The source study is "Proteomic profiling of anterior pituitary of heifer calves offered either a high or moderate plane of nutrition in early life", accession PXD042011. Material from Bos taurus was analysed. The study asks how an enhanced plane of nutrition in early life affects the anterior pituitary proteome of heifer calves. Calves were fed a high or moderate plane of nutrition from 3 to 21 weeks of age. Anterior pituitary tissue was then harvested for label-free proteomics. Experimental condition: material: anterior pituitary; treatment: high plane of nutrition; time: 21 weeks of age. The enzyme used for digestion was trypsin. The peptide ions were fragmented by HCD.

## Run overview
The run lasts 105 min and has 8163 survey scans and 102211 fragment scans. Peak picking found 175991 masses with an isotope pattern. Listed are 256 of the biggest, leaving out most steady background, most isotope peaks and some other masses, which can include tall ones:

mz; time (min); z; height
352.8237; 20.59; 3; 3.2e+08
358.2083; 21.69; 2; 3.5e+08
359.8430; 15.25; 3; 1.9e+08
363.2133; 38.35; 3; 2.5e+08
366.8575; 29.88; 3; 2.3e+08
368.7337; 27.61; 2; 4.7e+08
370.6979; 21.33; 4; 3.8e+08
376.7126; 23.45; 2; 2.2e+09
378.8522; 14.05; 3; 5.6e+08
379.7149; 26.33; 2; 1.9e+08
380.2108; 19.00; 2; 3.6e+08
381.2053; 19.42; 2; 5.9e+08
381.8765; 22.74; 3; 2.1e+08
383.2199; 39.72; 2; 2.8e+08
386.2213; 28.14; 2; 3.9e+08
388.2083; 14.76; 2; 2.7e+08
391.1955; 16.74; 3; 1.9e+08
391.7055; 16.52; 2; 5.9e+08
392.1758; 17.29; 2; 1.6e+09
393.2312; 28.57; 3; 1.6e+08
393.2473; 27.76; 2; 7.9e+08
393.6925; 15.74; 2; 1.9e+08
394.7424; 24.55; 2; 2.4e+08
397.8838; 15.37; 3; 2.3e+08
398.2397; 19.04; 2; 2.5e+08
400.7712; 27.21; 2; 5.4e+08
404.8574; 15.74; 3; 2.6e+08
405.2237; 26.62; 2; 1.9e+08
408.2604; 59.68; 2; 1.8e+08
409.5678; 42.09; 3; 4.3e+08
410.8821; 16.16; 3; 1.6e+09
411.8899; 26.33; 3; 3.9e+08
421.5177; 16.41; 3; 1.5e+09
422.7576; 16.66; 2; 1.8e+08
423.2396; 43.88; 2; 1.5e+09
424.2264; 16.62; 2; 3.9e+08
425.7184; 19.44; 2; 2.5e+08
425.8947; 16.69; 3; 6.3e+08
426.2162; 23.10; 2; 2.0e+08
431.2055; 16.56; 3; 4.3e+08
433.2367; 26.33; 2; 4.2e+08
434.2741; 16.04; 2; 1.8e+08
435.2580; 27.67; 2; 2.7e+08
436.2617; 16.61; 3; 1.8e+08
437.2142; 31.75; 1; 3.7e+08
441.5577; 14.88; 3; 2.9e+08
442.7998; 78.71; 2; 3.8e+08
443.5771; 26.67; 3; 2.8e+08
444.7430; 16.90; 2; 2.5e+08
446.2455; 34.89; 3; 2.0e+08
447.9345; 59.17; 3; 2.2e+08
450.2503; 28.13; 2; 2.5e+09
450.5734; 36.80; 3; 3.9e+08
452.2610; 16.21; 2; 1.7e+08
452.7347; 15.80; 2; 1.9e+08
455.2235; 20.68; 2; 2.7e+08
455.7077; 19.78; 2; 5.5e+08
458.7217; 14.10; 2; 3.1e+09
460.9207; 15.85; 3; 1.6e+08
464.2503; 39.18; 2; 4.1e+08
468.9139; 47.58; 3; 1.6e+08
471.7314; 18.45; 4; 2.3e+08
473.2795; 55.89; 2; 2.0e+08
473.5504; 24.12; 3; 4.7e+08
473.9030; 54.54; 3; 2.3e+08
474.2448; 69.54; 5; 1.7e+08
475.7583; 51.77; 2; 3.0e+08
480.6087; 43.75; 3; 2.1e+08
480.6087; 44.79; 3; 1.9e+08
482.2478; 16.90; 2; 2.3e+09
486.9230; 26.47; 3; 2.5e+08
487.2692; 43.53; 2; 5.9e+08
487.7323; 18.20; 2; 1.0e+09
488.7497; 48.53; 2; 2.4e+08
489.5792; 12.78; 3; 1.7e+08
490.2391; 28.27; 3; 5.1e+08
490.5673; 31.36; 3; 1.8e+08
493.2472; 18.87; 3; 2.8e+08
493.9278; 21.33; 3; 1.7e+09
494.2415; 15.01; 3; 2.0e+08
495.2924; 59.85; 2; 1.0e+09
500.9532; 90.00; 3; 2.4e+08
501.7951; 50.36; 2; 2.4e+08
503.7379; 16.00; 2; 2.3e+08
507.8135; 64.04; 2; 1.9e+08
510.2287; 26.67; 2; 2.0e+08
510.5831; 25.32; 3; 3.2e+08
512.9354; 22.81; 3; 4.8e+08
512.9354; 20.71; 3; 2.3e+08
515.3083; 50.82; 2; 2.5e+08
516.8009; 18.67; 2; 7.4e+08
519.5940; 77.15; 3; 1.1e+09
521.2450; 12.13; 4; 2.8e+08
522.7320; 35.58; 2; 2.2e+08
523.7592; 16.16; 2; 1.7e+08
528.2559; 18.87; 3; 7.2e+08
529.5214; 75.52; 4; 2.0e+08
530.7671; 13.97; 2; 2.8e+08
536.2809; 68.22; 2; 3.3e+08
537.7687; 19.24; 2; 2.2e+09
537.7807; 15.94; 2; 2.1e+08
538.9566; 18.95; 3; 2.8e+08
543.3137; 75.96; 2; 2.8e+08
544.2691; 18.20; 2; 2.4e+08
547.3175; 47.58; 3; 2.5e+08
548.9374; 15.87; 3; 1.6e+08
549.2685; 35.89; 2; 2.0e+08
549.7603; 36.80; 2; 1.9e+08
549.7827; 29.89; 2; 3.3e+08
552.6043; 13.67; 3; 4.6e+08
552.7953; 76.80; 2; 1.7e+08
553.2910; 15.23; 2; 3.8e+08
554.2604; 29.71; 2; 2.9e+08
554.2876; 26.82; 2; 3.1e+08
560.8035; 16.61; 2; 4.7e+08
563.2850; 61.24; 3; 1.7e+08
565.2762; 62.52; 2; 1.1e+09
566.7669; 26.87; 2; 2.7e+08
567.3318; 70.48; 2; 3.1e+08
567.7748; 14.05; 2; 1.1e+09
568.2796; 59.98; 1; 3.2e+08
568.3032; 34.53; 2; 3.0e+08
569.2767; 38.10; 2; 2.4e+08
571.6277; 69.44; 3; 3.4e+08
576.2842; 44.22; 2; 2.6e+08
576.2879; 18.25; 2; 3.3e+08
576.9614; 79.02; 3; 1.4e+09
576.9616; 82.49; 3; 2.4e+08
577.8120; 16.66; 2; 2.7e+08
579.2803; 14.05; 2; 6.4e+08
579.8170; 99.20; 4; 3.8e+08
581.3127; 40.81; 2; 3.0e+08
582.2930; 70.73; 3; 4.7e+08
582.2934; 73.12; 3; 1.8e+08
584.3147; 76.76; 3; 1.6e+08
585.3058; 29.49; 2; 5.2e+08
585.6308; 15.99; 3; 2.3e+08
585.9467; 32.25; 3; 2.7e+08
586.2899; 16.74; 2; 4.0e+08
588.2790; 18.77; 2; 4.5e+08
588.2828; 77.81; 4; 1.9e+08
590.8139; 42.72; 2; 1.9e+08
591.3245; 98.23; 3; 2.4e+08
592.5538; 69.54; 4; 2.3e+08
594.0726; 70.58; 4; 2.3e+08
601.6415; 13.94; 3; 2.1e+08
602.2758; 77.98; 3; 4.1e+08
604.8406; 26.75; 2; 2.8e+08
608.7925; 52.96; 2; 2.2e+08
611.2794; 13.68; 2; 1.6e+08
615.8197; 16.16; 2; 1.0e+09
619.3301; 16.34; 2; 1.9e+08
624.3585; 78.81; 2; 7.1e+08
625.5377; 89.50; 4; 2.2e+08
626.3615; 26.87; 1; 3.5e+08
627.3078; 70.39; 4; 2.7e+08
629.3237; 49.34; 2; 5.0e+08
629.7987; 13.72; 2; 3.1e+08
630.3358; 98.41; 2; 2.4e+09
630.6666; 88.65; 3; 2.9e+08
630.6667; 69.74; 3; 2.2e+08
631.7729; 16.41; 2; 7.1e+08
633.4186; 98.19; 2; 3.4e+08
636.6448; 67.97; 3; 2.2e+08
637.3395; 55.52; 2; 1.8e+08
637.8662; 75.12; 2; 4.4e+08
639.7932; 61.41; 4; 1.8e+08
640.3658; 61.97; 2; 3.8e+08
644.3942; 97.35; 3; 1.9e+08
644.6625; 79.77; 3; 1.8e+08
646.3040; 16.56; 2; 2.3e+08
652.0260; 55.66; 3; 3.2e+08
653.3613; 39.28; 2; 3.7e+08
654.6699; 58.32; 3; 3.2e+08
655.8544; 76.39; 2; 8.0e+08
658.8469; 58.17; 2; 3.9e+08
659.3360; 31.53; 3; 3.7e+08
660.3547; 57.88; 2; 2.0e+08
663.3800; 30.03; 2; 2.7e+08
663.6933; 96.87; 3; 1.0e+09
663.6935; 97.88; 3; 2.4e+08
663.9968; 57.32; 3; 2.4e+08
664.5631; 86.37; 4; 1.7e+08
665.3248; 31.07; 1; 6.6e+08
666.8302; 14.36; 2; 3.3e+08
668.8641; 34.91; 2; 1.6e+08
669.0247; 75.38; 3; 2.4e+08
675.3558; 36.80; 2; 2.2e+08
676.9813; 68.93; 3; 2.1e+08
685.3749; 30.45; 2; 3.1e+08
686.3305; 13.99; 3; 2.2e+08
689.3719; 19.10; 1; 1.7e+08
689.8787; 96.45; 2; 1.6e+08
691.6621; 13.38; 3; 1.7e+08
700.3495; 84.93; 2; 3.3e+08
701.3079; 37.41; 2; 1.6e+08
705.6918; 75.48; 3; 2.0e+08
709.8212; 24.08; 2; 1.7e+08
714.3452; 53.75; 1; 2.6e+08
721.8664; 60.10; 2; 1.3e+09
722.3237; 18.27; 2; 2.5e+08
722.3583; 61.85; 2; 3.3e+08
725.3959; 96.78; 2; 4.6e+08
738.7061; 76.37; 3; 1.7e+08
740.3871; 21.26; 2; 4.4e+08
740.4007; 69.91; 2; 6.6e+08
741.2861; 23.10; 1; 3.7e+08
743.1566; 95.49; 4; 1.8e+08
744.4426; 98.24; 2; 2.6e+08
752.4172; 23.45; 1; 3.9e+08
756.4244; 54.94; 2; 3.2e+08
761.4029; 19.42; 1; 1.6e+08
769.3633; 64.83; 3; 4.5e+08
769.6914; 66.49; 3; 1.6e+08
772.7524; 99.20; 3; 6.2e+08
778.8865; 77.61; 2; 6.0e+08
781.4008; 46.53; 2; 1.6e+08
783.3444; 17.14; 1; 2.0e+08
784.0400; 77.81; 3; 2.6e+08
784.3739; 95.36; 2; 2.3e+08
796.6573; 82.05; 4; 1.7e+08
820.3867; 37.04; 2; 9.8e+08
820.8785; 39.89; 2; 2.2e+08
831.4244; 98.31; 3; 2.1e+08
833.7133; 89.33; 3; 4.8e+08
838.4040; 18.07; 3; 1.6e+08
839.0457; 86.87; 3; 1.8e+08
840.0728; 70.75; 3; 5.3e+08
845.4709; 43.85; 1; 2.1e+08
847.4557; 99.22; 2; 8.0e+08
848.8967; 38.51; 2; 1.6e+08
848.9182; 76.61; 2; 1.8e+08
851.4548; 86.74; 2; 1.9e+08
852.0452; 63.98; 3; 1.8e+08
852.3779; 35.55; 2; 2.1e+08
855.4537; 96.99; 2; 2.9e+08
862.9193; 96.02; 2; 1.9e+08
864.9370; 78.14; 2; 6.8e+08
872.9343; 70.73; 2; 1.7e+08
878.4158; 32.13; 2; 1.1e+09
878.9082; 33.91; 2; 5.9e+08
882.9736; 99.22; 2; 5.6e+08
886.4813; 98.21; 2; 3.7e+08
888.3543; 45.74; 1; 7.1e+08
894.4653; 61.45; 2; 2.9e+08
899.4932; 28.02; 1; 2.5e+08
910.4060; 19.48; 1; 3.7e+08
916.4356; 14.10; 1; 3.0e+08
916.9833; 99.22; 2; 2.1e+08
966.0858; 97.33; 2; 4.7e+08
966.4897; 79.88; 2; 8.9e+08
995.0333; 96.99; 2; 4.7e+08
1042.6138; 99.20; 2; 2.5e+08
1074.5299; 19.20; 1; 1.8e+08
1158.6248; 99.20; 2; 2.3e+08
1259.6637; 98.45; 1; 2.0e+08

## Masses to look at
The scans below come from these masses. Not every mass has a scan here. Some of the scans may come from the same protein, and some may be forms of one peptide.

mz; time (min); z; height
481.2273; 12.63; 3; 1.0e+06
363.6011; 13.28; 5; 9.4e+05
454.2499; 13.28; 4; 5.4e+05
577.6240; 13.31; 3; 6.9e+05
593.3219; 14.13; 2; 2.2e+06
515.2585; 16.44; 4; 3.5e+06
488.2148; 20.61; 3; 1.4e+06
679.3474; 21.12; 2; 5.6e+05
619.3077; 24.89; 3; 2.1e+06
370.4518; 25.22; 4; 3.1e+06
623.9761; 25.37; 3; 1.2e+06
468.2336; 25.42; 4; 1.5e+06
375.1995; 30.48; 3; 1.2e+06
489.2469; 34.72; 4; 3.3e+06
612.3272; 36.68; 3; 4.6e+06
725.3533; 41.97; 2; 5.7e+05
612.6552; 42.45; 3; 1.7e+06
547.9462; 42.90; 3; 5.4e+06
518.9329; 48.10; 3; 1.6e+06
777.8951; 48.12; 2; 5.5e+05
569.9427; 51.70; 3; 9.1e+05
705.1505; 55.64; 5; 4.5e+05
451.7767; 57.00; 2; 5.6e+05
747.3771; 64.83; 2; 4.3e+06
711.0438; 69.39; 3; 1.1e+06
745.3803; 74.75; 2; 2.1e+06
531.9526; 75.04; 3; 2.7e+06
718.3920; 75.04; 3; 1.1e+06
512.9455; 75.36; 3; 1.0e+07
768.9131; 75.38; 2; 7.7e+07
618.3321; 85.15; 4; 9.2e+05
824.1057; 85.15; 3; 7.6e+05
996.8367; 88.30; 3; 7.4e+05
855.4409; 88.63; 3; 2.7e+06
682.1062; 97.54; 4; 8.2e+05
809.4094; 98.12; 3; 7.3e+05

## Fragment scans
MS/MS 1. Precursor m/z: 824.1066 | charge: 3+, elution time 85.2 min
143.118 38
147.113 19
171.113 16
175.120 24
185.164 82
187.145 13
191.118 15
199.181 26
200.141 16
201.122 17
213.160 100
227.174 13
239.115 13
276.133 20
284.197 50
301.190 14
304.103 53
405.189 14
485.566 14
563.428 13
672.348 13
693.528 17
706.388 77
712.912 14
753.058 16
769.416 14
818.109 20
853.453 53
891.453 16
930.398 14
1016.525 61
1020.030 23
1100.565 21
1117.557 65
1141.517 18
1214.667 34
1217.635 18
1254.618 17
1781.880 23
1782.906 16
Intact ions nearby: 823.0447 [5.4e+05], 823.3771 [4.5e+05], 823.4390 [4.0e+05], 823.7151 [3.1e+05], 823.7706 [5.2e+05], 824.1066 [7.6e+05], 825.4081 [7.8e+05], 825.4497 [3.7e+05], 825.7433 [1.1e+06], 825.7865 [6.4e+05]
Candidate: VLAFGAKPESTLHTYFPSFLSR picked at isotope +2
Match confidence: 0.90
From: Transmembrane protein 214 (TMEM214, A4FV45)
What each peak is: 175.120 is y1; 185.164 is a2; 200.141 is int AK; 201.122 is int LS; 213.160 is b2; 239.115 is int HT; 276.133 is int AFG; 284.197 is b3; 706.388 is y6; 853.453 is y7; 891.453 is y15++; 1016.525 is y8; 1117.557 is y9; 1214.667 is b12; 1254.618 is y10; 1781.880 is y15

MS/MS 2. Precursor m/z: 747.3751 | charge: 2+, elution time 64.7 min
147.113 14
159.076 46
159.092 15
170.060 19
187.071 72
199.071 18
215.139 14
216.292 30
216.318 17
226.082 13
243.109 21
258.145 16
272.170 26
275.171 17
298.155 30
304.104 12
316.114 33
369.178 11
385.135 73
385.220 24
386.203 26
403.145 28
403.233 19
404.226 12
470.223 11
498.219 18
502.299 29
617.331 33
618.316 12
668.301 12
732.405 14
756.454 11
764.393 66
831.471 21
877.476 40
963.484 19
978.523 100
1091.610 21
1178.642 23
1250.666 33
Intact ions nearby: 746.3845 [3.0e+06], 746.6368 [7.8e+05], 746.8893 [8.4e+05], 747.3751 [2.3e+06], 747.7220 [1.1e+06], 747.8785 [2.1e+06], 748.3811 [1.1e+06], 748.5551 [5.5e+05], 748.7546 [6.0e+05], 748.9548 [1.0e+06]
Candidate: DAESITLFDVQQK
Match confidence: 0.99
From: Coatomer subunit alpha (COPA, Q27954)
What each peak is: 147.113 is y1; 159.076 is a2; 187.071 is b2; 215.139 is int IT; 258.145 is y2-NH3; 275.171 is y2; 316.114 is b3; 385.135 is b4-H2O; 385.220 is y3-H2O; 386.203 is y3-NH3; 403.145 is b4; 403.233 is y3; 498.219 is b5-H2O; 502.299 is y4; 617.331 is y5; 764.393 is y6; 877.476 is y7; 978.523 is y8; 1091.610 is y9; 1178.642 is y10

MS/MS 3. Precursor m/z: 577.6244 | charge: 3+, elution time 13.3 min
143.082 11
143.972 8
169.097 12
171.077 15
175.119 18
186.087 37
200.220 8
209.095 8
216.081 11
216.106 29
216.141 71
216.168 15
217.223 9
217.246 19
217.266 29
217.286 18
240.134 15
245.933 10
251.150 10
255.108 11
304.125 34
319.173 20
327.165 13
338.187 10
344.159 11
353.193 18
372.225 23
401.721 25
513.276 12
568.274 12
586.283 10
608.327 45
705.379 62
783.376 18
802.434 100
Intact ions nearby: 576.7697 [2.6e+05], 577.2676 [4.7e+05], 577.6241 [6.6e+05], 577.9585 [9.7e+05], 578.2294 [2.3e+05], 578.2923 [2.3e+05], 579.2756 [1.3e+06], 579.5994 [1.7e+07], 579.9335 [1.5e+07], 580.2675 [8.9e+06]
Candidate: AGGASPAASSTAPPPAQHR
Match confidence: 0.90
From: Interferon regulatory factor 2 binding protein 1 (IRF2BP1, A0AAA9SD49)
What each peak is: 143.082 is int AA; 169.097 is int PA; 175.119 is y1; 186.087 is b3; 240.134 is int PAA; 327.165 is int ASPA; 344.159 is b5; 353.193 is y6++; 401.721 is y7++; 608.327 is y5; 705.379 is y6; 802.434 is y7

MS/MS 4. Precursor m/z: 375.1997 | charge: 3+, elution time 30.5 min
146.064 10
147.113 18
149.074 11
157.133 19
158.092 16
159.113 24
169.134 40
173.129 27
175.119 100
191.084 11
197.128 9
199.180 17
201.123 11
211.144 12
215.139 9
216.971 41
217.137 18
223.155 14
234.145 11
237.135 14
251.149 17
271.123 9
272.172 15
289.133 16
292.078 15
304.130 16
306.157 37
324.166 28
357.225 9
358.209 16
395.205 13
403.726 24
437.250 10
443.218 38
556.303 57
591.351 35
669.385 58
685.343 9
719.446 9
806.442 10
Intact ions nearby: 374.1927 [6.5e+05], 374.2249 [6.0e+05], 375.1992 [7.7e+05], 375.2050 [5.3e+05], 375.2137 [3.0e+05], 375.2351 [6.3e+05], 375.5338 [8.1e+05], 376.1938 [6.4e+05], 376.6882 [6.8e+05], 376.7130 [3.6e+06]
Candidate: MSVHLIHMR
Match confidence: 0.99
From: HIG1 hypoxia inducible domain family member 1A (LOC101907084, G3X833)
What each peak is: 158.092 is y1-NH3; 175.119 is y1; 191.084 is a2; 223.155 is int HL-CO; 237.135 is int VH; 251.149 is int HL; 289.133 is y2-NH3; 306.157 is y2; 324.166 is int SVH; 403.726 is y6++; 437.250 is int SVHL; 443.218 is y3; 556.303 is y4; 669.385 is y5; 806.442 is y6

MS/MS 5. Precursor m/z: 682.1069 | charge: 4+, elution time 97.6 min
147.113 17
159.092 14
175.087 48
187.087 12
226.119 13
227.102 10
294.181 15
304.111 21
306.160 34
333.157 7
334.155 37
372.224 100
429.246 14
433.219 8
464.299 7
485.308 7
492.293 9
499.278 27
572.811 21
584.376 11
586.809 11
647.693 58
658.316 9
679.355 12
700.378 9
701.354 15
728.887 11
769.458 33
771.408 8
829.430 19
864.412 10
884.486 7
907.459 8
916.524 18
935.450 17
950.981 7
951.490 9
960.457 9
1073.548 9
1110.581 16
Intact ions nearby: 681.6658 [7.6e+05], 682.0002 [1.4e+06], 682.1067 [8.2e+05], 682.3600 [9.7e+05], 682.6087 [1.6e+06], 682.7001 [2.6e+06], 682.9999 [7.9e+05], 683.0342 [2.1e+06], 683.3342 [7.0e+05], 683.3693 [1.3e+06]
Candidate: FWVLAAHPNLNLFAAGHDGGMIVFK
Match confidence: 0.60
From: Coatomer subunit alpha (COPA, Q27954), if the peptide is right
What each peak is: 147.113 is y1; 159.092 is imm. W; 294.181 is y2; 306.160 is a2; 334.155 is b2; 433.219 is b3; 950.981 is y18++; 951.490 is y18++ iso1
Another precursor seems to contribute: RHPYFYAPELLYYANK (3+, m/z 682.35): 658.316 is y5; 701.354 is b5; 864.412 is b6; 884.486 is y7; 935.450 is b7; 1110.581 is y9

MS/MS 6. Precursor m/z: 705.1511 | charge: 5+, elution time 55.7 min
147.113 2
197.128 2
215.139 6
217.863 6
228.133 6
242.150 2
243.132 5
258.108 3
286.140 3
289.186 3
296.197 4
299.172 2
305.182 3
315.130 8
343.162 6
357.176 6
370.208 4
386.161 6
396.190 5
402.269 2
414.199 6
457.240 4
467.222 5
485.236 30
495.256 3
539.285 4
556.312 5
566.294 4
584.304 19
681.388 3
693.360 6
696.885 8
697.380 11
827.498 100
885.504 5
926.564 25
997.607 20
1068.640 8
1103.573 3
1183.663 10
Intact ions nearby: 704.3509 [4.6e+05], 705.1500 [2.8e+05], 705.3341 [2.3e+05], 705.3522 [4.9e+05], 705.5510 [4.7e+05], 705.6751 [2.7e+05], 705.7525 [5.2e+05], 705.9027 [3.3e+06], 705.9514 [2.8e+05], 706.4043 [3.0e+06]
Candidate: IEPSSSHVAEGQTLDLNC(+57.02)VVPGQPHAQVTWHK
Match confidence: 0.30
Lower-ranked matches: SPSPVANTDASVNQDIAYYQALSPERLQTDAAK picked at isotope +1 - 0.10
What each peak is, assuming the first: 147.113 is y1; 215.139 is a2; 243.132 is b2; 495.256 is y8-NH3++; 693.360 is y12++; 1103.573 is y9

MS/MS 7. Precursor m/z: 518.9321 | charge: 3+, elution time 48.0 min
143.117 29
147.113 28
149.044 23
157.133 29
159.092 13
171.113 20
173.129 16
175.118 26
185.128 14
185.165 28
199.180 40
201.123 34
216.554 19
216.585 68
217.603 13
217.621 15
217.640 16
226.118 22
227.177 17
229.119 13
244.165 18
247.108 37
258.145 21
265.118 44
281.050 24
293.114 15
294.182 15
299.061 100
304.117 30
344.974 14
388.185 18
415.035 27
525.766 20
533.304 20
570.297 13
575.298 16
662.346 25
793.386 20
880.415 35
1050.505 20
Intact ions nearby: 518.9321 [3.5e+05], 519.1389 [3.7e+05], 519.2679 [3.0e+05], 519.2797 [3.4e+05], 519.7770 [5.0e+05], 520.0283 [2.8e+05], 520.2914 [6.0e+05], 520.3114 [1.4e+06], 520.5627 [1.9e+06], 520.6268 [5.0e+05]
Candidate: EYIVGLSMETERK
Match confidence: 0.99
From: Coatomer subunit alpha (COPA, Q27954)
What each peak is: 147.113 is y1; 258.145 is int GLS; 265.118 is a2; 293.114 is b2; 388.185 is b3-H2O; 525.766 is y9++; 533.304 is y4; 575.298 is y10++; 662.346 is y5; 793.386 is y6; 880.415 is y7

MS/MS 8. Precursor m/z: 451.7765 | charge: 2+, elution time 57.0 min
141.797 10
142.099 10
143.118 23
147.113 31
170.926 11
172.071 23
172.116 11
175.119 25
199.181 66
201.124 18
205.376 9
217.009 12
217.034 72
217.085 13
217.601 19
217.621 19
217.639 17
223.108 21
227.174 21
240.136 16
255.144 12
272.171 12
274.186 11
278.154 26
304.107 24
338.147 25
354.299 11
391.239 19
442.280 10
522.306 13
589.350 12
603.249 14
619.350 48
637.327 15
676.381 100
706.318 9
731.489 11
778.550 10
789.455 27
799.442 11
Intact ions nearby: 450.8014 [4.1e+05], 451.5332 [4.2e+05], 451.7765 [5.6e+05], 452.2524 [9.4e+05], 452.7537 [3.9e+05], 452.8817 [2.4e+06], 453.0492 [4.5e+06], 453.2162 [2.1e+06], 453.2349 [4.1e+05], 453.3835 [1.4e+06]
Candidate: IISFAVPR
Match confidence: 0.99
From: Spectrin repeat containing nuclear envelope protein 1 (SYNE1, F1MXF3)
What each peak is: 175.119 is y1; 199.181 is a2; 227.174 is b2; 255.144 is y2-NH3; 272.171 is y2; 442.280 is y4; 589.350 is y5; 676.381 is y6; 789.455 is y7

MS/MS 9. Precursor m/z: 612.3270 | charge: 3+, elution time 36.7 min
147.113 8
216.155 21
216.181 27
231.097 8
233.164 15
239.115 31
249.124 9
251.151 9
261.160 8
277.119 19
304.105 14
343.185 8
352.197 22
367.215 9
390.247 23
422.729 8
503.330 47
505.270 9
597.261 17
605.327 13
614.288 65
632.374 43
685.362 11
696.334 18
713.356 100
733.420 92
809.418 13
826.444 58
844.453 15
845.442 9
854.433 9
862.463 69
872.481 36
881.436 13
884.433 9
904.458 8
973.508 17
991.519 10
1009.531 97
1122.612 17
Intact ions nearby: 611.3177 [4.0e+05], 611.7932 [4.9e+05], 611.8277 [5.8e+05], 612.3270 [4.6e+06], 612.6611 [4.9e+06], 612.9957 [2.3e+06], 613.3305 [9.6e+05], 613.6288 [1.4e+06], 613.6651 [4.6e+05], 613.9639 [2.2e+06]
Candidate: KNGEGQVLFETEISRK
Match confidence: 0.99
From: Heat shock 70 kDa protein 13 (HSPA13, Q2TBX4)
What each peak is: 147.113 is y1; 231.097 is int ET; 233.164 is int LF-CO; 249.124 is int FE-CO; 261.160 is int LF; 277.119 is int FE; 367.215 is y6++; 390.247 is y3; 422.729 is y7-H2O++; 503.330 is y4; 505.270 is y8++; 597.261 is b6-NH3; 614.288 is b6; 632.374 is y5; 685.362 is a7; 696.334 is b7-NH3; 713.356 is b7; 733.420 is y6; 809.418 is b8-NH3; 826.444 is b8; 844.453 is y7-H2O; 845.442 is y7-NH3; 862.463 is y7; 973.508 is b9; 991.519 is y8-H2O; 1009.531 is y8; 1122.612 is y9

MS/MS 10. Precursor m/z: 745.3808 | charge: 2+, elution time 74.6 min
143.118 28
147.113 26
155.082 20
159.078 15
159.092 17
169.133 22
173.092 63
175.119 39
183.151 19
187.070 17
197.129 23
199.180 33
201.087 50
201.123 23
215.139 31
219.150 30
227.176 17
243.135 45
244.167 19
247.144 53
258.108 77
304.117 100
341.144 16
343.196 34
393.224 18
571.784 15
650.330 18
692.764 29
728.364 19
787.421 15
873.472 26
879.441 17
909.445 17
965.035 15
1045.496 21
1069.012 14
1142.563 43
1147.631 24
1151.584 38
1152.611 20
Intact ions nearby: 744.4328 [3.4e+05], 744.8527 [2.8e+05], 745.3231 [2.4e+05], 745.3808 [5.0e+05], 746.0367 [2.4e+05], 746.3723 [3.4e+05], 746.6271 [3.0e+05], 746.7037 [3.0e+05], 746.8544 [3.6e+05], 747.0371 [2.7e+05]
Candidate: VFTPEELEAEIGR
Match confidence: 0.90
From: Heat shock 70 kDa protein 13 (HSPA13, Q2TBX4)
What each peak is: 175.119 is y1; 219.150 is a2; 247.144 is b2; 571.784 is y10++; 787.421 is y7; 1045.496 is y9; 1142.563 is y10

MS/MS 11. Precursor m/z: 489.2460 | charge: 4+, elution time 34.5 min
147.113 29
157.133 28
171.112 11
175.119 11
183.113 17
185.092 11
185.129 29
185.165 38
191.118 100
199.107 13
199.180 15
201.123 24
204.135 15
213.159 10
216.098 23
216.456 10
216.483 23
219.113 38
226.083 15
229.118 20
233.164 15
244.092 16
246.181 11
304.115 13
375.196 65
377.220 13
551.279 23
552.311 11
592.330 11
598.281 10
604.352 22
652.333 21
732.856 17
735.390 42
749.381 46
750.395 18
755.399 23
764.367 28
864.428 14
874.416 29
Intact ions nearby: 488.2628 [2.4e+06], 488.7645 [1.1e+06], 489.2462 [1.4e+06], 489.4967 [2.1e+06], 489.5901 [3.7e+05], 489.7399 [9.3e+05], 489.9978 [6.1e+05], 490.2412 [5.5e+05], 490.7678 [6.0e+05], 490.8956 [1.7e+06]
Candidate: AFLASPEHMNRPIN(+0.98)GNGK
Match confidence: 0.70
Lower-ranked matches: AFLASPEHMN(+0.98)RPINGNGK - 0.05
From: Glutathione S-transferase P (GSTP1, P28801), if the peptide is right
What each peak is, assuming the first: 147.113 is y1; 191.118 is a2; 204.135 is y2; 219.113 is b2; 375.196 is y4; 551.279 is y10++; 732.856 is y13++

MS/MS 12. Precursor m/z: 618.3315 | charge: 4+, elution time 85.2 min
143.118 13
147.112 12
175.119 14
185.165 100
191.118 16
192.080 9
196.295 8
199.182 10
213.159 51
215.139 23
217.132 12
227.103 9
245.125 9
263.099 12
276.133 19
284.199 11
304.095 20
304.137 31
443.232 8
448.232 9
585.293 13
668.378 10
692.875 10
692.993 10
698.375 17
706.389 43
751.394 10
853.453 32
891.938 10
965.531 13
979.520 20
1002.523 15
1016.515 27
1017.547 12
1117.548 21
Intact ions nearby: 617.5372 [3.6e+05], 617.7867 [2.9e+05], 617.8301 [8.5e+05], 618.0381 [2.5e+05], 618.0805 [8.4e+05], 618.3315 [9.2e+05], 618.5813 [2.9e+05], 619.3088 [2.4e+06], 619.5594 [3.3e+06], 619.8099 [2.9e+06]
Candidate: VLAFGAKPESTLHTYFPSFLSR picked at isotope +2
Match confidence: 0.90
From: Transmembrane protein 214 (TMEM214, A4FV45)
What each peak is: 175.119 is y1; 185.165 is a2; 213.159 is b2; 215.139 is int TL; 227.103 is int PE; 245.125 is y2-NH3; 276.133 is int AFG; 284.199 is b3; 706.389 is y6; 853.453 is y7; 1016.515 is y8

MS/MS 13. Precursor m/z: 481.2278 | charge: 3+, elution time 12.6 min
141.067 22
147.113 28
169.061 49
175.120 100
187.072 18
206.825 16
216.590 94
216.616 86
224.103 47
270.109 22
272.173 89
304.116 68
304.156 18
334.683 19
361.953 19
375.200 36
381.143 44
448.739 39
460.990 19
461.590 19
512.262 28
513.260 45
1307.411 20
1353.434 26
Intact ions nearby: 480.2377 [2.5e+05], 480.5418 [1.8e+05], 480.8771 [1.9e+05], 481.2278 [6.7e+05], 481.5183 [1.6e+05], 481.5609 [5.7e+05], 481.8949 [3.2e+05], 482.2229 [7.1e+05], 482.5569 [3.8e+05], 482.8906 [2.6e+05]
Candidate: EGTEEIDRHAER
Match confidence: 0.99
From: Pre-mRNA-splicing factor 38B (PRPF38B, G3N166)
What each peak is: 169.061 is b2-H2O; 175.120 is y1; 187.072 is b2; 270.109 is b3-H2O; 334.683 is y5++; 375.200 is y3; 448.739 is y7++; 512.262 is y4; 513.260 is y8++

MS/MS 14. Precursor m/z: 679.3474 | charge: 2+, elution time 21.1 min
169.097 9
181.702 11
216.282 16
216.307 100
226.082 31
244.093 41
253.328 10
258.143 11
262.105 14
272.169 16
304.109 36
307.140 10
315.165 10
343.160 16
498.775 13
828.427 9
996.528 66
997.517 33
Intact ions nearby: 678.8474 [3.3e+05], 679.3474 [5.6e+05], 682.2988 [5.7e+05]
Candidate: SSSVPASQNNLRP picked at isotope +1
Match confidence: 0.90
From: ADP-ribosylation factor-like protein 2-binding protein (ARL2BP, Q32PC9)
What each peak is: 244.093 is b3-H2O; 262.105 is b3; 272.169 is y2; 343.160 is b4-H2O; 828.427 is y7; 996.528 is y9

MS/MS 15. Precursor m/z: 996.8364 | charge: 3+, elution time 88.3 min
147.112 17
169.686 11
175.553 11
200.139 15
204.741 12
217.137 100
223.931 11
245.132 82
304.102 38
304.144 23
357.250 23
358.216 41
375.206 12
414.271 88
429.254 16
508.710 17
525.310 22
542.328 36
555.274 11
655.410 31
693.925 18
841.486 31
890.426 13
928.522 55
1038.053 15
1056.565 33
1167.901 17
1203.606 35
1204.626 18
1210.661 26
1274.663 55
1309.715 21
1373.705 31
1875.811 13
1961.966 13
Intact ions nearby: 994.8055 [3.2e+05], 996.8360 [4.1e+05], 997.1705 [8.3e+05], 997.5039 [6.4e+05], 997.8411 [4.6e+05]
Candidate: MLLADQGQSWKEEVVAM(+15.99)QSWLQGPLK
Match confidence: 0.99
From: Glutathione S-transferase P (GSTP1, P28801)
What each peak is: 147.112 is y1; 217.137 is a2; 245.132 is b2; 357.250 is y3; 358.216 is b3; 414.271 is y4; 429.254 is b4; 525.310 is y5-NH3; 542.328 is y5; 655.410 is y6; 841.486 is y7; 928.522 is y8; 1056.565 is y9; 1203.606 is y10; 1210.661 is y11-CH4SO; 1274.663 is y11; 1309.715 is y12-CH4SO; 1373.705 is y12

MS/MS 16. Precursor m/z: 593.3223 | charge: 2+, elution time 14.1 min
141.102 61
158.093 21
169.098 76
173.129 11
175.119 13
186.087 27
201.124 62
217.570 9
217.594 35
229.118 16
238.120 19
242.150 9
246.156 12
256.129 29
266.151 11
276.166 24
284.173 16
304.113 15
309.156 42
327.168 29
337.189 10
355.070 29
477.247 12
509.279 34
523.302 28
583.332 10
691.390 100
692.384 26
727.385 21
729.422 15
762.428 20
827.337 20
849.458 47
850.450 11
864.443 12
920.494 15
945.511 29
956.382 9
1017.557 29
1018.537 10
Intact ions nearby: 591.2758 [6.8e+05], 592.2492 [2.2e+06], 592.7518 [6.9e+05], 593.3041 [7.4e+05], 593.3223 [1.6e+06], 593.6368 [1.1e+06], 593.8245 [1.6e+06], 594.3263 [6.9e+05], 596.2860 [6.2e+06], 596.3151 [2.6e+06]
Candidate: PAPASAPAPAAHK
Match confidence: 0.99
From: H1.10 linker histone (H1-10, F1MMU4)
What each peak is: 141.102 is a2; 169.098 is b2; 238.120 is int PAS-H2O; 256.129 is int PAS; 266.151 is b3; 284.173 is y2; 327.168 is int APAS; 337.189 is b4; 477.247 is b6-H2O; 509.279 is y11++; 523.302 is y5; 691.390 is y7; 762.428 is y8; 849.458 is y9; 920.494 is y10; 1017.557 is y11

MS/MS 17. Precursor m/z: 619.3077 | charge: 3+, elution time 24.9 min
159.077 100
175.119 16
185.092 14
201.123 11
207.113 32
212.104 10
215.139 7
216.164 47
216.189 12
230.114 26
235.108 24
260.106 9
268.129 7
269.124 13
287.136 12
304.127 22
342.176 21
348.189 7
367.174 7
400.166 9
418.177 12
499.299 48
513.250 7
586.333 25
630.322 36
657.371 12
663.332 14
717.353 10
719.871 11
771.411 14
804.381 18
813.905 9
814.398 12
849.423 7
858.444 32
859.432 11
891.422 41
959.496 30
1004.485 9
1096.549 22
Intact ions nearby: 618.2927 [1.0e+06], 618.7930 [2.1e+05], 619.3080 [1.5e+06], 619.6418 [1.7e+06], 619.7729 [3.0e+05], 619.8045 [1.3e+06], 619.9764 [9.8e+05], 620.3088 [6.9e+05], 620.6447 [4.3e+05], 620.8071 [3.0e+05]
Candidate: TGAGMITQHTSNASPINR
Match confidence: 0.99
From: SAFB-like transcription modulator (SLTM, A0A3Q1NB02)
What each peak is: 159.077 is b2; 175.119 is y1; 185.092 is int SP; 212.104 is b3-H2O; 215.139 is int IT; 230.114 is b3; 260.106 is int AGM; 269.124 is b4-H2O; 287.136 is b4; 367.174 is int TQH; 400.166 is b5-H2O; 418.177 is b5; 499.299 is y4; 513.250 is b6-H2O; 586.333 is y5; 657.371 is y6; 663.332 is y12++; 719.871 is y13++; 771.411 is y7; 813.905 is y15++; 849.423 is y16++; 858.444 is y8; 959.496 is y9; 1096.549 is y10

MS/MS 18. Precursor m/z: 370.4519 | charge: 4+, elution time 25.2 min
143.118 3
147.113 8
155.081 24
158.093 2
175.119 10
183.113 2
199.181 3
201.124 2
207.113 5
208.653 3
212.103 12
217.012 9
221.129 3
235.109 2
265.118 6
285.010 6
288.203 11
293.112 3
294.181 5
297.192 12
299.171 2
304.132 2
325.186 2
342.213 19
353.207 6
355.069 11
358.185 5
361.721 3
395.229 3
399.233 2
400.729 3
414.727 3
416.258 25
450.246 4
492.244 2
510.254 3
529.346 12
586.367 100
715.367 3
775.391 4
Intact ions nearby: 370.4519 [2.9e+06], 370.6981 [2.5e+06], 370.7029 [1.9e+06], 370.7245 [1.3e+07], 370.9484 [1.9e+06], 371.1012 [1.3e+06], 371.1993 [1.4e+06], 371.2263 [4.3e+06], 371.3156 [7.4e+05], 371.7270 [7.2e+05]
Candidate: AYEVLKDEDLRK
Match confidence: 0.90
From: DnaJ homolog subfamily C member 10 (DNAJC10, F1N151)
What each peak is: 147.113 is y1; 207.113 is a2; 208.653 is y3++; 235.109 is b2; 775.391 is y6
Another precursor seems to contribute: GPGLQLR (2+, m/z 370.72): 155.081 is b2; 175.119 is y1; 212.103 is b3; 288.203 is y2; 325.186 is b4; 416.258 is y3; 529.346 is y4; 586.367 is y5

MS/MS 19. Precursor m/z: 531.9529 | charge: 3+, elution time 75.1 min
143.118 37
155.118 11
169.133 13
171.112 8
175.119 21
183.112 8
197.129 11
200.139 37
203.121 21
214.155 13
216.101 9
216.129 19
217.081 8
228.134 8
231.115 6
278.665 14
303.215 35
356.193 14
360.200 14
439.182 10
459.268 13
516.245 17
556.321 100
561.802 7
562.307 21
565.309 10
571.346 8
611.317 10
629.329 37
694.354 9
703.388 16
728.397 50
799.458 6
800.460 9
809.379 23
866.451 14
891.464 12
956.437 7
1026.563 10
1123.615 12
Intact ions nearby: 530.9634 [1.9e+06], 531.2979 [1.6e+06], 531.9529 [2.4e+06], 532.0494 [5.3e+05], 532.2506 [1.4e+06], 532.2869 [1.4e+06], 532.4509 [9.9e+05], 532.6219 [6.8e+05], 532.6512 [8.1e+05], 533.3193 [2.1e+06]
Candidate: (+57.02)-PPYTIVYFPVQGR
Match confidence: 0.70
From: Glutathione S-transferase P (GSTP1, P28801), if the peptide is right
What each peak is: 169.133 is int PV-CO; 175.119 is y1; 197.129 is int PV; 200.139 is int VQ-CO; 228.134 is int VQ; 278.665 is y5++; 360.200 is y3; 459.268 is y4; 516.245 is b4; 556.321 is y5; 611.317 is b5-H2O; 629.329 is b5; 703.388 is y6; 728.397 is b6; 866.451 is y7; 891.464 is b7

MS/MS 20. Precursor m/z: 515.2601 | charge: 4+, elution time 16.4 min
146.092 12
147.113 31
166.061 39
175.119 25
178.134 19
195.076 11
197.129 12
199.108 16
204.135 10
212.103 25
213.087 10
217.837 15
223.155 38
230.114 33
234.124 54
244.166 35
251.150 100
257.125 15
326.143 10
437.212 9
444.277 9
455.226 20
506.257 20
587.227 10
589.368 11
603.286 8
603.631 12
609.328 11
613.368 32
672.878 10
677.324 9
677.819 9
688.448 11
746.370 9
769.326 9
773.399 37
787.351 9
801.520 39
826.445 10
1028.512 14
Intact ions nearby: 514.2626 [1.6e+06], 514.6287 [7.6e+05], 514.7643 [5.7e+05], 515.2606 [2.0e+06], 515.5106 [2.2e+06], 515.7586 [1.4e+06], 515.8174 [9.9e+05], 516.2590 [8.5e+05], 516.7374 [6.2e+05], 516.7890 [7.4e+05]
Candidate: LHPDKNPNNPNAHSDFLK
Match confidence: 0.90
From: DnaJ homolog subfamily C member 10 (DNAJC10, F1N151)
What each peak is: 147.113 is y1; 204.135 is y3++; 223.155 is a2; 251.150 is b2; 326.143 is int NPN; 455.226 is int PDKN; 506.257 is y9-NH3++; 603.286 is y16+++; 609.328 is y5; 677.324 is y12++; 746.370 is y6; 1028.512 is y9

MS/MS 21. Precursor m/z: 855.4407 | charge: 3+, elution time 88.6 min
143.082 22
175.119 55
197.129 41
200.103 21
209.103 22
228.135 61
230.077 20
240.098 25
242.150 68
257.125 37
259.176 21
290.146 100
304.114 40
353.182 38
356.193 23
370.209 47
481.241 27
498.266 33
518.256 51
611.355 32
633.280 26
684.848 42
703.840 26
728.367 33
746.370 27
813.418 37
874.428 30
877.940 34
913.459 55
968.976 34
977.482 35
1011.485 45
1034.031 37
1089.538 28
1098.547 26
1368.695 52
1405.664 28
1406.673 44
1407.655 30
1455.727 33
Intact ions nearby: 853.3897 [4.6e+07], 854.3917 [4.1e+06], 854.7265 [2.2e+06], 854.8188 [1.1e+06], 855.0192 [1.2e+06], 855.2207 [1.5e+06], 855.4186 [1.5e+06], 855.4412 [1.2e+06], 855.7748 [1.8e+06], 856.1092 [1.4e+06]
Candidate: AAVQQLQAEGLSPLFHQLDIDDR
Match confidence: 0.99
From: Carbonyl reductase [NADPH] 1 (CBR1, Q3SZD7)
What each peak is: 143.082 is b2; 175.119 is y1; 200.103 is int QA; 228.135 is int VQ; 242.150 is b3; 257.125 is int QQ; 290.146 is y2; 353.182 is b4-NH3; 356.193 is int VQQ; 370.209 is b4; 481.241 is b5-NH3; 498.266 is b5; 518.256 is y4; 611.355 is b6; 633.280 is y5; 684.848 is y11++; 728.367 is y12++; 746.370 is y6; 813.418 is y14++; 874.428 is y7; 877.940 is y15++; 913.459 is y16++; 968.976 is y17-NH3++; 977.482 is y17++; 1011.485 is y8; 1034.031 is y18++; 1089.538 is y19-NH3++; 1368.695 is y11; 1455.727 is y12

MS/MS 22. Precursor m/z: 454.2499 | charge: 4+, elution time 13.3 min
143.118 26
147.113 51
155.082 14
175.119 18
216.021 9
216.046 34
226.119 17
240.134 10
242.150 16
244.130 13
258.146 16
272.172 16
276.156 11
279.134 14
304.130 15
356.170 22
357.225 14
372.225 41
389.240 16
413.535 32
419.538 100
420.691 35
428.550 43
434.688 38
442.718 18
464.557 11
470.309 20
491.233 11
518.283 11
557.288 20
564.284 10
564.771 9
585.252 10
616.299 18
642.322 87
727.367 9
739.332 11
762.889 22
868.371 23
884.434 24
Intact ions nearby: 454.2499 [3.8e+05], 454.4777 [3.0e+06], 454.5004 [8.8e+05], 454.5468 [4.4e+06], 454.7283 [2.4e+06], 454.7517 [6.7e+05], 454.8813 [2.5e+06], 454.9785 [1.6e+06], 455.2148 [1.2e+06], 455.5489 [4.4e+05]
Candidate: RTVIIHDRPDTTHPR
Match confidence: 0.90
From: SAFB-like transcription modulator (SLTM, A0A3Q1NB02)
What each peak is: 175.119 is y1; 272.172 is y2; 357.225 is b3; 470.309 is b4; 616.299 is y10++

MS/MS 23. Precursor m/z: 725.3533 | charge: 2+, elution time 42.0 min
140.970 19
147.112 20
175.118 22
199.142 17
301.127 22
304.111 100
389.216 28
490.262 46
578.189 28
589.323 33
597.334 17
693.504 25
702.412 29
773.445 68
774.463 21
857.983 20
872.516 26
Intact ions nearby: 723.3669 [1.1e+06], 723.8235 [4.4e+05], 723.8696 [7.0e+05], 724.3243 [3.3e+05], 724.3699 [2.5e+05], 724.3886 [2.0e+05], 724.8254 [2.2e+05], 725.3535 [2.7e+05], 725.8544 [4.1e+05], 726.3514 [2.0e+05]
Candidate: (+42.01)-SSSNC(+57.02)VALVTGANK
Match confidence: 0.99
From: Carbonyl reductase [NADPH] 1 (CBR1, Q3SZD7)
What each peak is: 147.112 is y1; 304.111 is b3; 389.216 is y4; 490.262 is y5; 578.189 is b5; 589.323 is y6; 702.412 is y7; 773.445 is y8; 872.516 is y9

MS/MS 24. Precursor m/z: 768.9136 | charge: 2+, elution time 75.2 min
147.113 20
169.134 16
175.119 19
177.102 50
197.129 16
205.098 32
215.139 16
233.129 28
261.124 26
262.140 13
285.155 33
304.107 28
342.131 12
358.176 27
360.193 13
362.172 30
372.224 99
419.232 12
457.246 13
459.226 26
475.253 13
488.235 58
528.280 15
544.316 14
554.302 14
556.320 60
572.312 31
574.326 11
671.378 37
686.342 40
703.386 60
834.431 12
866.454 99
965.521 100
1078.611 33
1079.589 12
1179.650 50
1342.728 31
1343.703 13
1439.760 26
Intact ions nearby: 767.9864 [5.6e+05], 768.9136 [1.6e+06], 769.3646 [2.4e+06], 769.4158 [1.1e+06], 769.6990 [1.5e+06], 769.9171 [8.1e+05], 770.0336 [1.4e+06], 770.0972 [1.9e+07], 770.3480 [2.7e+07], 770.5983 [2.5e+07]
Candidate: PPYTIVYFPVQGR
Match confidence: 0.99
From: Glutathione S-transferase P (GSTP1, P28801)
What each peak is: 169.134 is int PV-CO; 175.119 is y1; 177.102 is b2-H2O; 197.129 is int PV; 215.139 is int TI; 233.129 is int PY-CO; 261.124 is int PY; 285.155 is int VQG; 358.176 is b3; 360.193 is y3; 362.172 is int PYT; 459.226 is b4; 475.253 is int PYTI; 544.316 is a5; 554.302 is b5-H2O; 556.320 is y5; 572.312 is b5; 574.326 is int PYTIV; 671.378 is b6; 703.386 is y6; 834.431 is b7; 866.454 is y7; 965.521 is y8; 1078.611 is y9; 1179.650 is y10; 1342.728 is y11; 1439.760 is y12

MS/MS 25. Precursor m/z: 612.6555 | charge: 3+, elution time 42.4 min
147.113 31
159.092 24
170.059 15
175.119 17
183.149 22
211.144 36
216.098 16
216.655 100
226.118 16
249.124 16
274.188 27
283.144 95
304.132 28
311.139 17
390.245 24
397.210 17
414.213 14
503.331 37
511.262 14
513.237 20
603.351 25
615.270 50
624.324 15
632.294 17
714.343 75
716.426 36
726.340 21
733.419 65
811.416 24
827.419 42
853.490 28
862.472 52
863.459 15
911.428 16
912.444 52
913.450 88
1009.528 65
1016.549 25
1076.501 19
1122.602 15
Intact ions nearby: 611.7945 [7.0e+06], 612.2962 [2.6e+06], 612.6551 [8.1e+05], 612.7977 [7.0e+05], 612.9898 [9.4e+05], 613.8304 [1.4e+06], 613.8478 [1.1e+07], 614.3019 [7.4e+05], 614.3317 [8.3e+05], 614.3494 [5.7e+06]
Against scan 9, the neutral mass is about 0.99 Da heavier. Recurring here: that scan's y1, y3, y4, y6, y7, y8 and y9. Moved by the same mass: that scan's b6 to 615.270, b7 to 714.343, b8 to 827.419.
Candidate: KN(+0.98)GEGQVLFETEISRK
Match confidence: 0.75
Lower-ranked matches: KNGEGQ(+0.98)VLFETEISRK - 0.10
From: Heat shock 70 kDa protein 13 (HSPA13, Q2TBX4)
What each peak is, assuming the first: 147.113 is y1; 226.118 is b2-H2O; 283.144 is b3-H2O; 390.245 is y3; 414.213 is b8++; 503.331 is y4; 615.270 is b6; 714.343 is b7; 733.419 is y6; 827.419 is b8; 862.472 is y7; 1009.528 is y8; 1122.602 is y9

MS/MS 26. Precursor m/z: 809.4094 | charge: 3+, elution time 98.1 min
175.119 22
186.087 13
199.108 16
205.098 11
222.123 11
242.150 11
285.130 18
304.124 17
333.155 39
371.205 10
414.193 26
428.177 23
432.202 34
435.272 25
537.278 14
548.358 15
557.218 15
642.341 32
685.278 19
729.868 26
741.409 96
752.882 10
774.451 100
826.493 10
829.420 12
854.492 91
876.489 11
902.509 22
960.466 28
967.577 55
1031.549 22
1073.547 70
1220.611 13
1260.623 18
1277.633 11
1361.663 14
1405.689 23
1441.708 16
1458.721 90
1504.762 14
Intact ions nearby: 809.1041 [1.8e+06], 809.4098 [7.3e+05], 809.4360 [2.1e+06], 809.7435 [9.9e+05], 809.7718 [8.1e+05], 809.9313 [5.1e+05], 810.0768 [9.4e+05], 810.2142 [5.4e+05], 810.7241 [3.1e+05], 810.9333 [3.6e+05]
Candidate: STLQELNQTWANLDHMVGQLK
Match confidence: 0.45
Lower-ranked matches: QARRPVPPEVAQQYQDIM(+15.99)QR - 0.05
From: Spectrin repeat containing nuclear envelope protein 1 (SYNE1, F1MXF3), if the peptide is right
What each peak is, assuming the first: no ion series assigned

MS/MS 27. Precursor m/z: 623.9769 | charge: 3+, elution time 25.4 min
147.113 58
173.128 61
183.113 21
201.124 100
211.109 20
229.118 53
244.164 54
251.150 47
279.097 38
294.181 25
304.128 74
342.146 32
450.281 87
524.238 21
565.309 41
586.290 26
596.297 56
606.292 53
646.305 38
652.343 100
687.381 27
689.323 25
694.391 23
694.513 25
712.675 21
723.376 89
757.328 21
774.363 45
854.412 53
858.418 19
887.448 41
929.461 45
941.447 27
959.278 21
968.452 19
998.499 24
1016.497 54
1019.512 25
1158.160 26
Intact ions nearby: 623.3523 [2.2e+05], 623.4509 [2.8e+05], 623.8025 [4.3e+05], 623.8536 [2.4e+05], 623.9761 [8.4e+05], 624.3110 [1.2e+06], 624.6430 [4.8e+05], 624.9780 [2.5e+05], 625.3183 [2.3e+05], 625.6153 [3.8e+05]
Candidate: SLERPTSSASMASDFRK
Match confidence: 0.99
From: Sorbin and SH3 domain containing 2 (SORBS2, A0AAA9TK61)
What each peak is: 147.113 is y1; 173.128 is a2; 183.113 is b2-H2O; 201.124 is b2; 450.281 is y3; 565.309 is y4; 652.343 is y5; 723.376 is y6; 854.412 is y7; 858.418 is b8; 929.461 is b9; 941.447 is y8; 998.499 is b10-H2O; 1016.497 is b10

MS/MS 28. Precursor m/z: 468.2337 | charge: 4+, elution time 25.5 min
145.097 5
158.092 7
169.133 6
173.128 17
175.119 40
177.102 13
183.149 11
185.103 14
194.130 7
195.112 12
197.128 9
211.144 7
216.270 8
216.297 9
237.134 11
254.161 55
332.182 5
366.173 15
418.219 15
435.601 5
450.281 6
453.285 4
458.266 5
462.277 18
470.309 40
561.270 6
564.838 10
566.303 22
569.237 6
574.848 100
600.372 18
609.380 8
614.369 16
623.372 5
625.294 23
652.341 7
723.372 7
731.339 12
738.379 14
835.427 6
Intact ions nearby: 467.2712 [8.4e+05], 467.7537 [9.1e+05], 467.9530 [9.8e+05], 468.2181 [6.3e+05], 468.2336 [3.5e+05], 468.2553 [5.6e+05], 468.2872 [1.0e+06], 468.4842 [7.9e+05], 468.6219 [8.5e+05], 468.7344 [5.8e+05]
Same neutral mass as scan 27, at another charge and at about the same time. Shared peaks include that scan's y3, y5 and y6.
Candidate: SLERPTSSASMASDFRK
Match confidence: 0.60
From: Sorbin and SH3 domain containing 2 (SORBS2, A0AAA9TK61), if the peptide is right
What each peak is: 173.128 is a2; 450.281 is y3; 566.303 is b5-NH3; 652.341 is y5; 723.372 is y6

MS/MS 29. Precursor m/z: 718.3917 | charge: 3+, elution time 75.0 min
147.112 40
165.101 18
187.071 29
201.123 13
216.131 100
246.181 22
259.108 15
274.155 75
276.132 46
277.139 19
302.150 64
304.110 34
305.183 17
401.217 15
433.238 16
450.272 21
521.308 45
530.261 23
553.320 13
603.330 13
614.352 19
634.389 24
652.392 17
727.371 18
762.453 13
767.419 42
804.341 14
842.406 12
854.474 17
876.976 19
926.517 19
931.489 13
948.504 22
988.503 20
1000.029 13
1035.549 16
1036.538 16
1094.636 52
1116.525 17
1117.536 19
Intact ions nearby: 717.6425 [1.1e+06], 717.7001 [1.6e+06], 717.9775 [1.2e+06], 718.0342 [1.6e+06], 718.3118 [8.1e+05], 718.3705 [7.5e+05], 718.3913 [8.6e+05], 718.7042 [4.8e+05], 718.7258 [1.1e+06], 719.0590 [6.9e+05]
Candidate: (+57.02)-PFVELDTSLPAGRVPAGLEK
Match confidence: 0.35
From: D-dopachrome decarboxylase (DDT, A5PK65), if the peptide is right
What each peak is: 147.112 is y1; 274.155 is a2; 302.150 is b2; 401.217 is b3; 530.261 is b4; 614.352 is y6; 876.976 is y17++; 926.517 is y18++; 1000.029 is y19++; 1094.636 is y11

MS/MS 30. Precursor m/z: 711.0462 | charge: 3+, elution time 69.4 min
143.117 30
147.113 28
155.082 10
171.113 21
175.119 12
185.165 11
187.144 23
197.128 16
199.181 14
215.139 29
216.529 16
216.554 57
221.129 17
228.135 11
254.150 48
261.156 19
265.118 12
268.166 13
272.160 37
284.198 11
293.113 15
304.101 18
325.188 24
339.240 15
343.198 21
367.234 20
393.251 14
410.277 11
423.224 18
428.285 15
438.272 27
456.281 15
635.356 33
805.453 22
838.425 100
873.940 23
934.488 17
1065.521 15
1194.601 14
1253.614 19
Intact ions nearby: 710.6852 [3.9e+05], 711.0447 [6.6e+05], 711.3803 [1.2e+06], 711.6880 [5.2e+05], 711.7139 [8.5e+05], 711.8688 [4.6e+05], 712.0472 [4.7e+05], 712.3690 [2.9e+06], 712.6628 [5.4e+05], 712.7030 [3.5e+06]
Candidate: GLTLAPGLSPARPAFGSDFEK
Match confidence: 0.90
From: Interferon regulatory factor 2 binding protein 1 (IRF2BP1, A0AAA9SD49)
What each peak is: 143.117 is a2; 147.113 is y1; 155.082 is int PG; 171.113 is b2; 187.144 is int LT-CO; 197.128 is int LT-H2O; 215.139 is int LT; 254.150 is b3-H2O; 268.166 is int PGL; 272.160 is b3; 367.234 is b4-H2O; 423.224 is y3; 428.285 is a5; 438.272 is b5-H2O; 456.281 is b5; 838.425 is y16++; 873.940 is y17++

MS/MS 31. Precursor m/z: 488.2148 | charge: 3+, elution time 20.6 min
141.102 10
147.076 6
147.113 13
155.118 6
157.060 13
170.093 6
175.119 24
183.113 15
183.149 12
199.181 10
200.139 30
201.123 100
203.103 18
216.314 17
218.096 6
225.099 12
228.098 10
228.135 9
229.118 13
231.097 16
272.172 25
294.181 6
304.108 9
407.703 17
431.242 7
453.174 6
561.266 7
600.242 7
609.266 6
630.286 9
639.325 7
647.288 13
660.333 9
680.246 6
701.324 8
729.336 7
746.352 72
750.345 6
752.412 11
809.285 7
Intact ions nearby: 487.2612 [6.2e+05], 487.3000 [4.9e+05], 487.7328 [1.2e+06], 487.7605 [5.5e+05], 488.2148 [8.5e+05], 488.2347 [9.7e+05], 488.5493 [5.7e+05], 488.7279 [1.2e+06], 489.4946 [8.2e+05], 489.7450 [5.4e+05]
Candidate: unassigned

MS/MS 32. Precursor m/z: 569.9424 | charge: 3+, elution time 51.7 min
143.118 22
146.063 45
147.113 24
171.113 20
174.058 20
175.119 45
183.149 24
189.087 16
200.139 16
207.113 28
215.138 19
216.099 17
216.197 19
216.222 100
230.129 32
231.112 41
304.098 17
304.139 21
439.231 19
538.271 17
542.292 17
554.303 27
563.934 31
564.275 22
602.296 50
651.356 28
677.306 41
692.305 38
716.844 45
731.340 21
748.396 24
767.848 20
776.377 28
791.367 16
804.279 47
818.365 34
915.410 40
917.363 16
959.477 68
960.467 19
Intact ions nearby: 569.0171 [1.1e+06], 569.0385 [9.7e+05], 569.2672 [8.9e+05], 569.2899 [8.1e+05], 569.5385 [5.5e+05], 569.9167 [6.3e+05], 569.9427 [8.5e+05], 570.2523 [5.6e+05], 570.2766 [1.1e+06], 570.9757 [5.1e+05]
Candidate: QFFDRVPSEYTYR
Match confidence: 0.99
From: GDNF family receptor alpha-2 (GFRA2, Q5E9X0)
What each peak is: 175.119 is y1; 439.231 is y3; 563.934 is p-H2O+++; 564.275 is p-NH3+++; 602.296 is y4; 677.306 is b5-NH3; 716.844 is y11++; 731.340 is y5; 776.377 is b6-NH3; 818.365 is y6; 915.410 is y7; 959.477 is b8-H2O; 960.467 is b8-NH3

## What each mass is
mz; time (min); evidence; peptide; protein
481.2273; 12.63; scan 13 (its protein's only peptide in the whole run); EGTEEIDRHAER; PRPF38B (rests on one peptide)
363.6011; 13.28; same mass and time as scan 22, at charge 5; RTVIIHDRPDTTHPR; SLTM
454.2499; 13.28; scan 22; RTVIIHDRPDTTHPR; SLTM
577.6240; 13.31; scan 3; AGGASPAASSTAPPPAQHR; IRF2BP1
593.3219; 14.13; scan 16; PAPASAPAPAAHK; H1-10
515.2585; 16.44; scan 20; LHPDKNPNNPNAHSDFLK; DNAJC10
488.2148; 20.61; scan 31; unlabelled; -
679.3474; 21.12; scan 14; SSSVPASQNNLRP picked at isotope +1; ARL2BP
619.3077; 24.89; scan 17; TGAGMITQHTSNASPINR; SLTM
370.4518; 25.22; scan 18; AYEVLKDEDLRK; DNAJC10
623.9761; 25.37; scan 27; SLERPTSSASMASDFRK; SORBS2
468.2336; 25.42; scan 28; SLERPTSSASMASDFRK (uncertain); SORBS2, if the peptide is right
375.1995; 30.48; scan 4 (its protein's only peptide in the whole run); MSVHLIHMR; HIG1 hypoxia inducible domain family member 1A (G3X833) (rests on one peptide)
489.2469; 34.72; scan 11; AFLASPEHMNRPIN(+0.98)GNGK (uncertain); GSTP1, if the peptide is right
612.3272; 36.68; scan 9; KNGEGQVLFETEISRK; HSPA13
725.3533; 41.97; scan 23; (+42.01)-SSSNC(+57.02)VALVTGANK; CBR1
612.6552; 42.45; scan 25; KN(+0.98)GEGQVLFETEISRK (site uncertain); HSPA13
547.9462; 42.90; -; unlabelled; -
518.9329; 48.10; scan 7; EYIVGLSMETERK; COPA
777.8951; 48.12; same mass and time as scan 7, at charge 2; EYIVGLSMETERK; COPA
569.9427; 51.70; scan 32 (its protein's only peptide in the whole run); QFFDRVPSEYTYR; GFRA2 (rests on one peptide)
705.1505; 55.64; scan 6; IEPSSSHVAEGQTLDLNC(+57.02)VVPGQPHAQVTWHK (only a guess); -
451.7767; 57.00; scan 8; IISFAVPR; SYNE1
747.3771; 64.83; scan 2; DAESITLFDVQQK; COPA
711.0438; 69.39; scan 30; GLTLAPGLSPARPAFGSDFEK; IRF2BP1
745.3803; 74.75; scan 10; VFTPEELEAEIGR; HSPA13
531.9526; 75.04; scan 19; (+57.02)-PPYTIVYFPVQGR (uncertain); GSTP1, if the peptide is right
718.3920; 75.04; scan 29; (+57.02)-PFVELDTSLPAGRVPAGLEK (only a guess); DDT, if the peptide is right
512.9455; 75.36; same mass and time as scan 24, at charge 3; PPYTIVYFPVQGR; GSTP1
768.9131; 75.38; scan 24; PPYTIVYFPVQGR; GSTP1
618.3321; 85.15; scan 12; VLAFGAKPESTLHTYFPSFLSR picked at isotope +2; TMEM214
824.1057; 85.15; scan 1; VLAFGAKPESTLHTYFPSFLSR picked at isotope +2; TMEM214
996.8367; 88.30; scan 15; MLLADQGQSWKEEVVAM(+15.99)QSWLQGPLK; GSTP1
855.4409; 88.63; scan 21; AAVQQLQAEGLSPLFHQLDIDDR; CBR1
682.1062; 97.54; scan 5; FWVLAAHPNLNLFAAGHDGGMIVFK (uncertain); COPA, if the peptide is right
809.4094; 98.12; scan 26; STLQELNQTWANLDHMVGQLK (only a guess); SYNE1, if the peptide is right

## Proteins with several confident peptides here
- Scans 2 and 7: 2 peptides of Coatomer subunit alpha (COPA, Q27954). These scans cover residues 468-480 and 1059-1071 of its 1224 residues. Scan 5 may belong here too.
- Scans 3 and 30: 2 peptides of Interferon regulatory factor 2 binding protein 1 (IRF2BP1, A0AAA9SD49). These scans cover residues 361-381 and 632-650 of its 767 residues.
- Scans 9, 10 and 25: 2 peptides of Heat shock 70 kDa protein 13 (HSPA13, Q2TBX4). These scans cover residues 106-118 and 353-368 of its 471 residues.
- Scans 15 and 24: 2 peptides of Glutathione S-transferase P (GSTP1, P28801). These scans cover residues 2-14 and 20-45 of its 210 residues. Scans 11 and 19 may belong here too.
- Scans 17 and 22: 2 peptides of SAFB-like transcription modulator (SLTM, A0A3Q1NB02). These scans cover residues 851-865 and 986-1003 of its 1031 residues.
- Scans 18 and 20: 2 peptides of DnaJ homolog subfamily C member 10 (DNAJC10, F1N151). These scans cover residues 62-79 and 83-94 of its 793 residues.
- Scans 21 and 23: 2 peptides of Carbonyl reductase [NADPH] 1 (CBR1, Q3SZD7). These scans cover residues 2-15 and 45-67 of its 277 residues.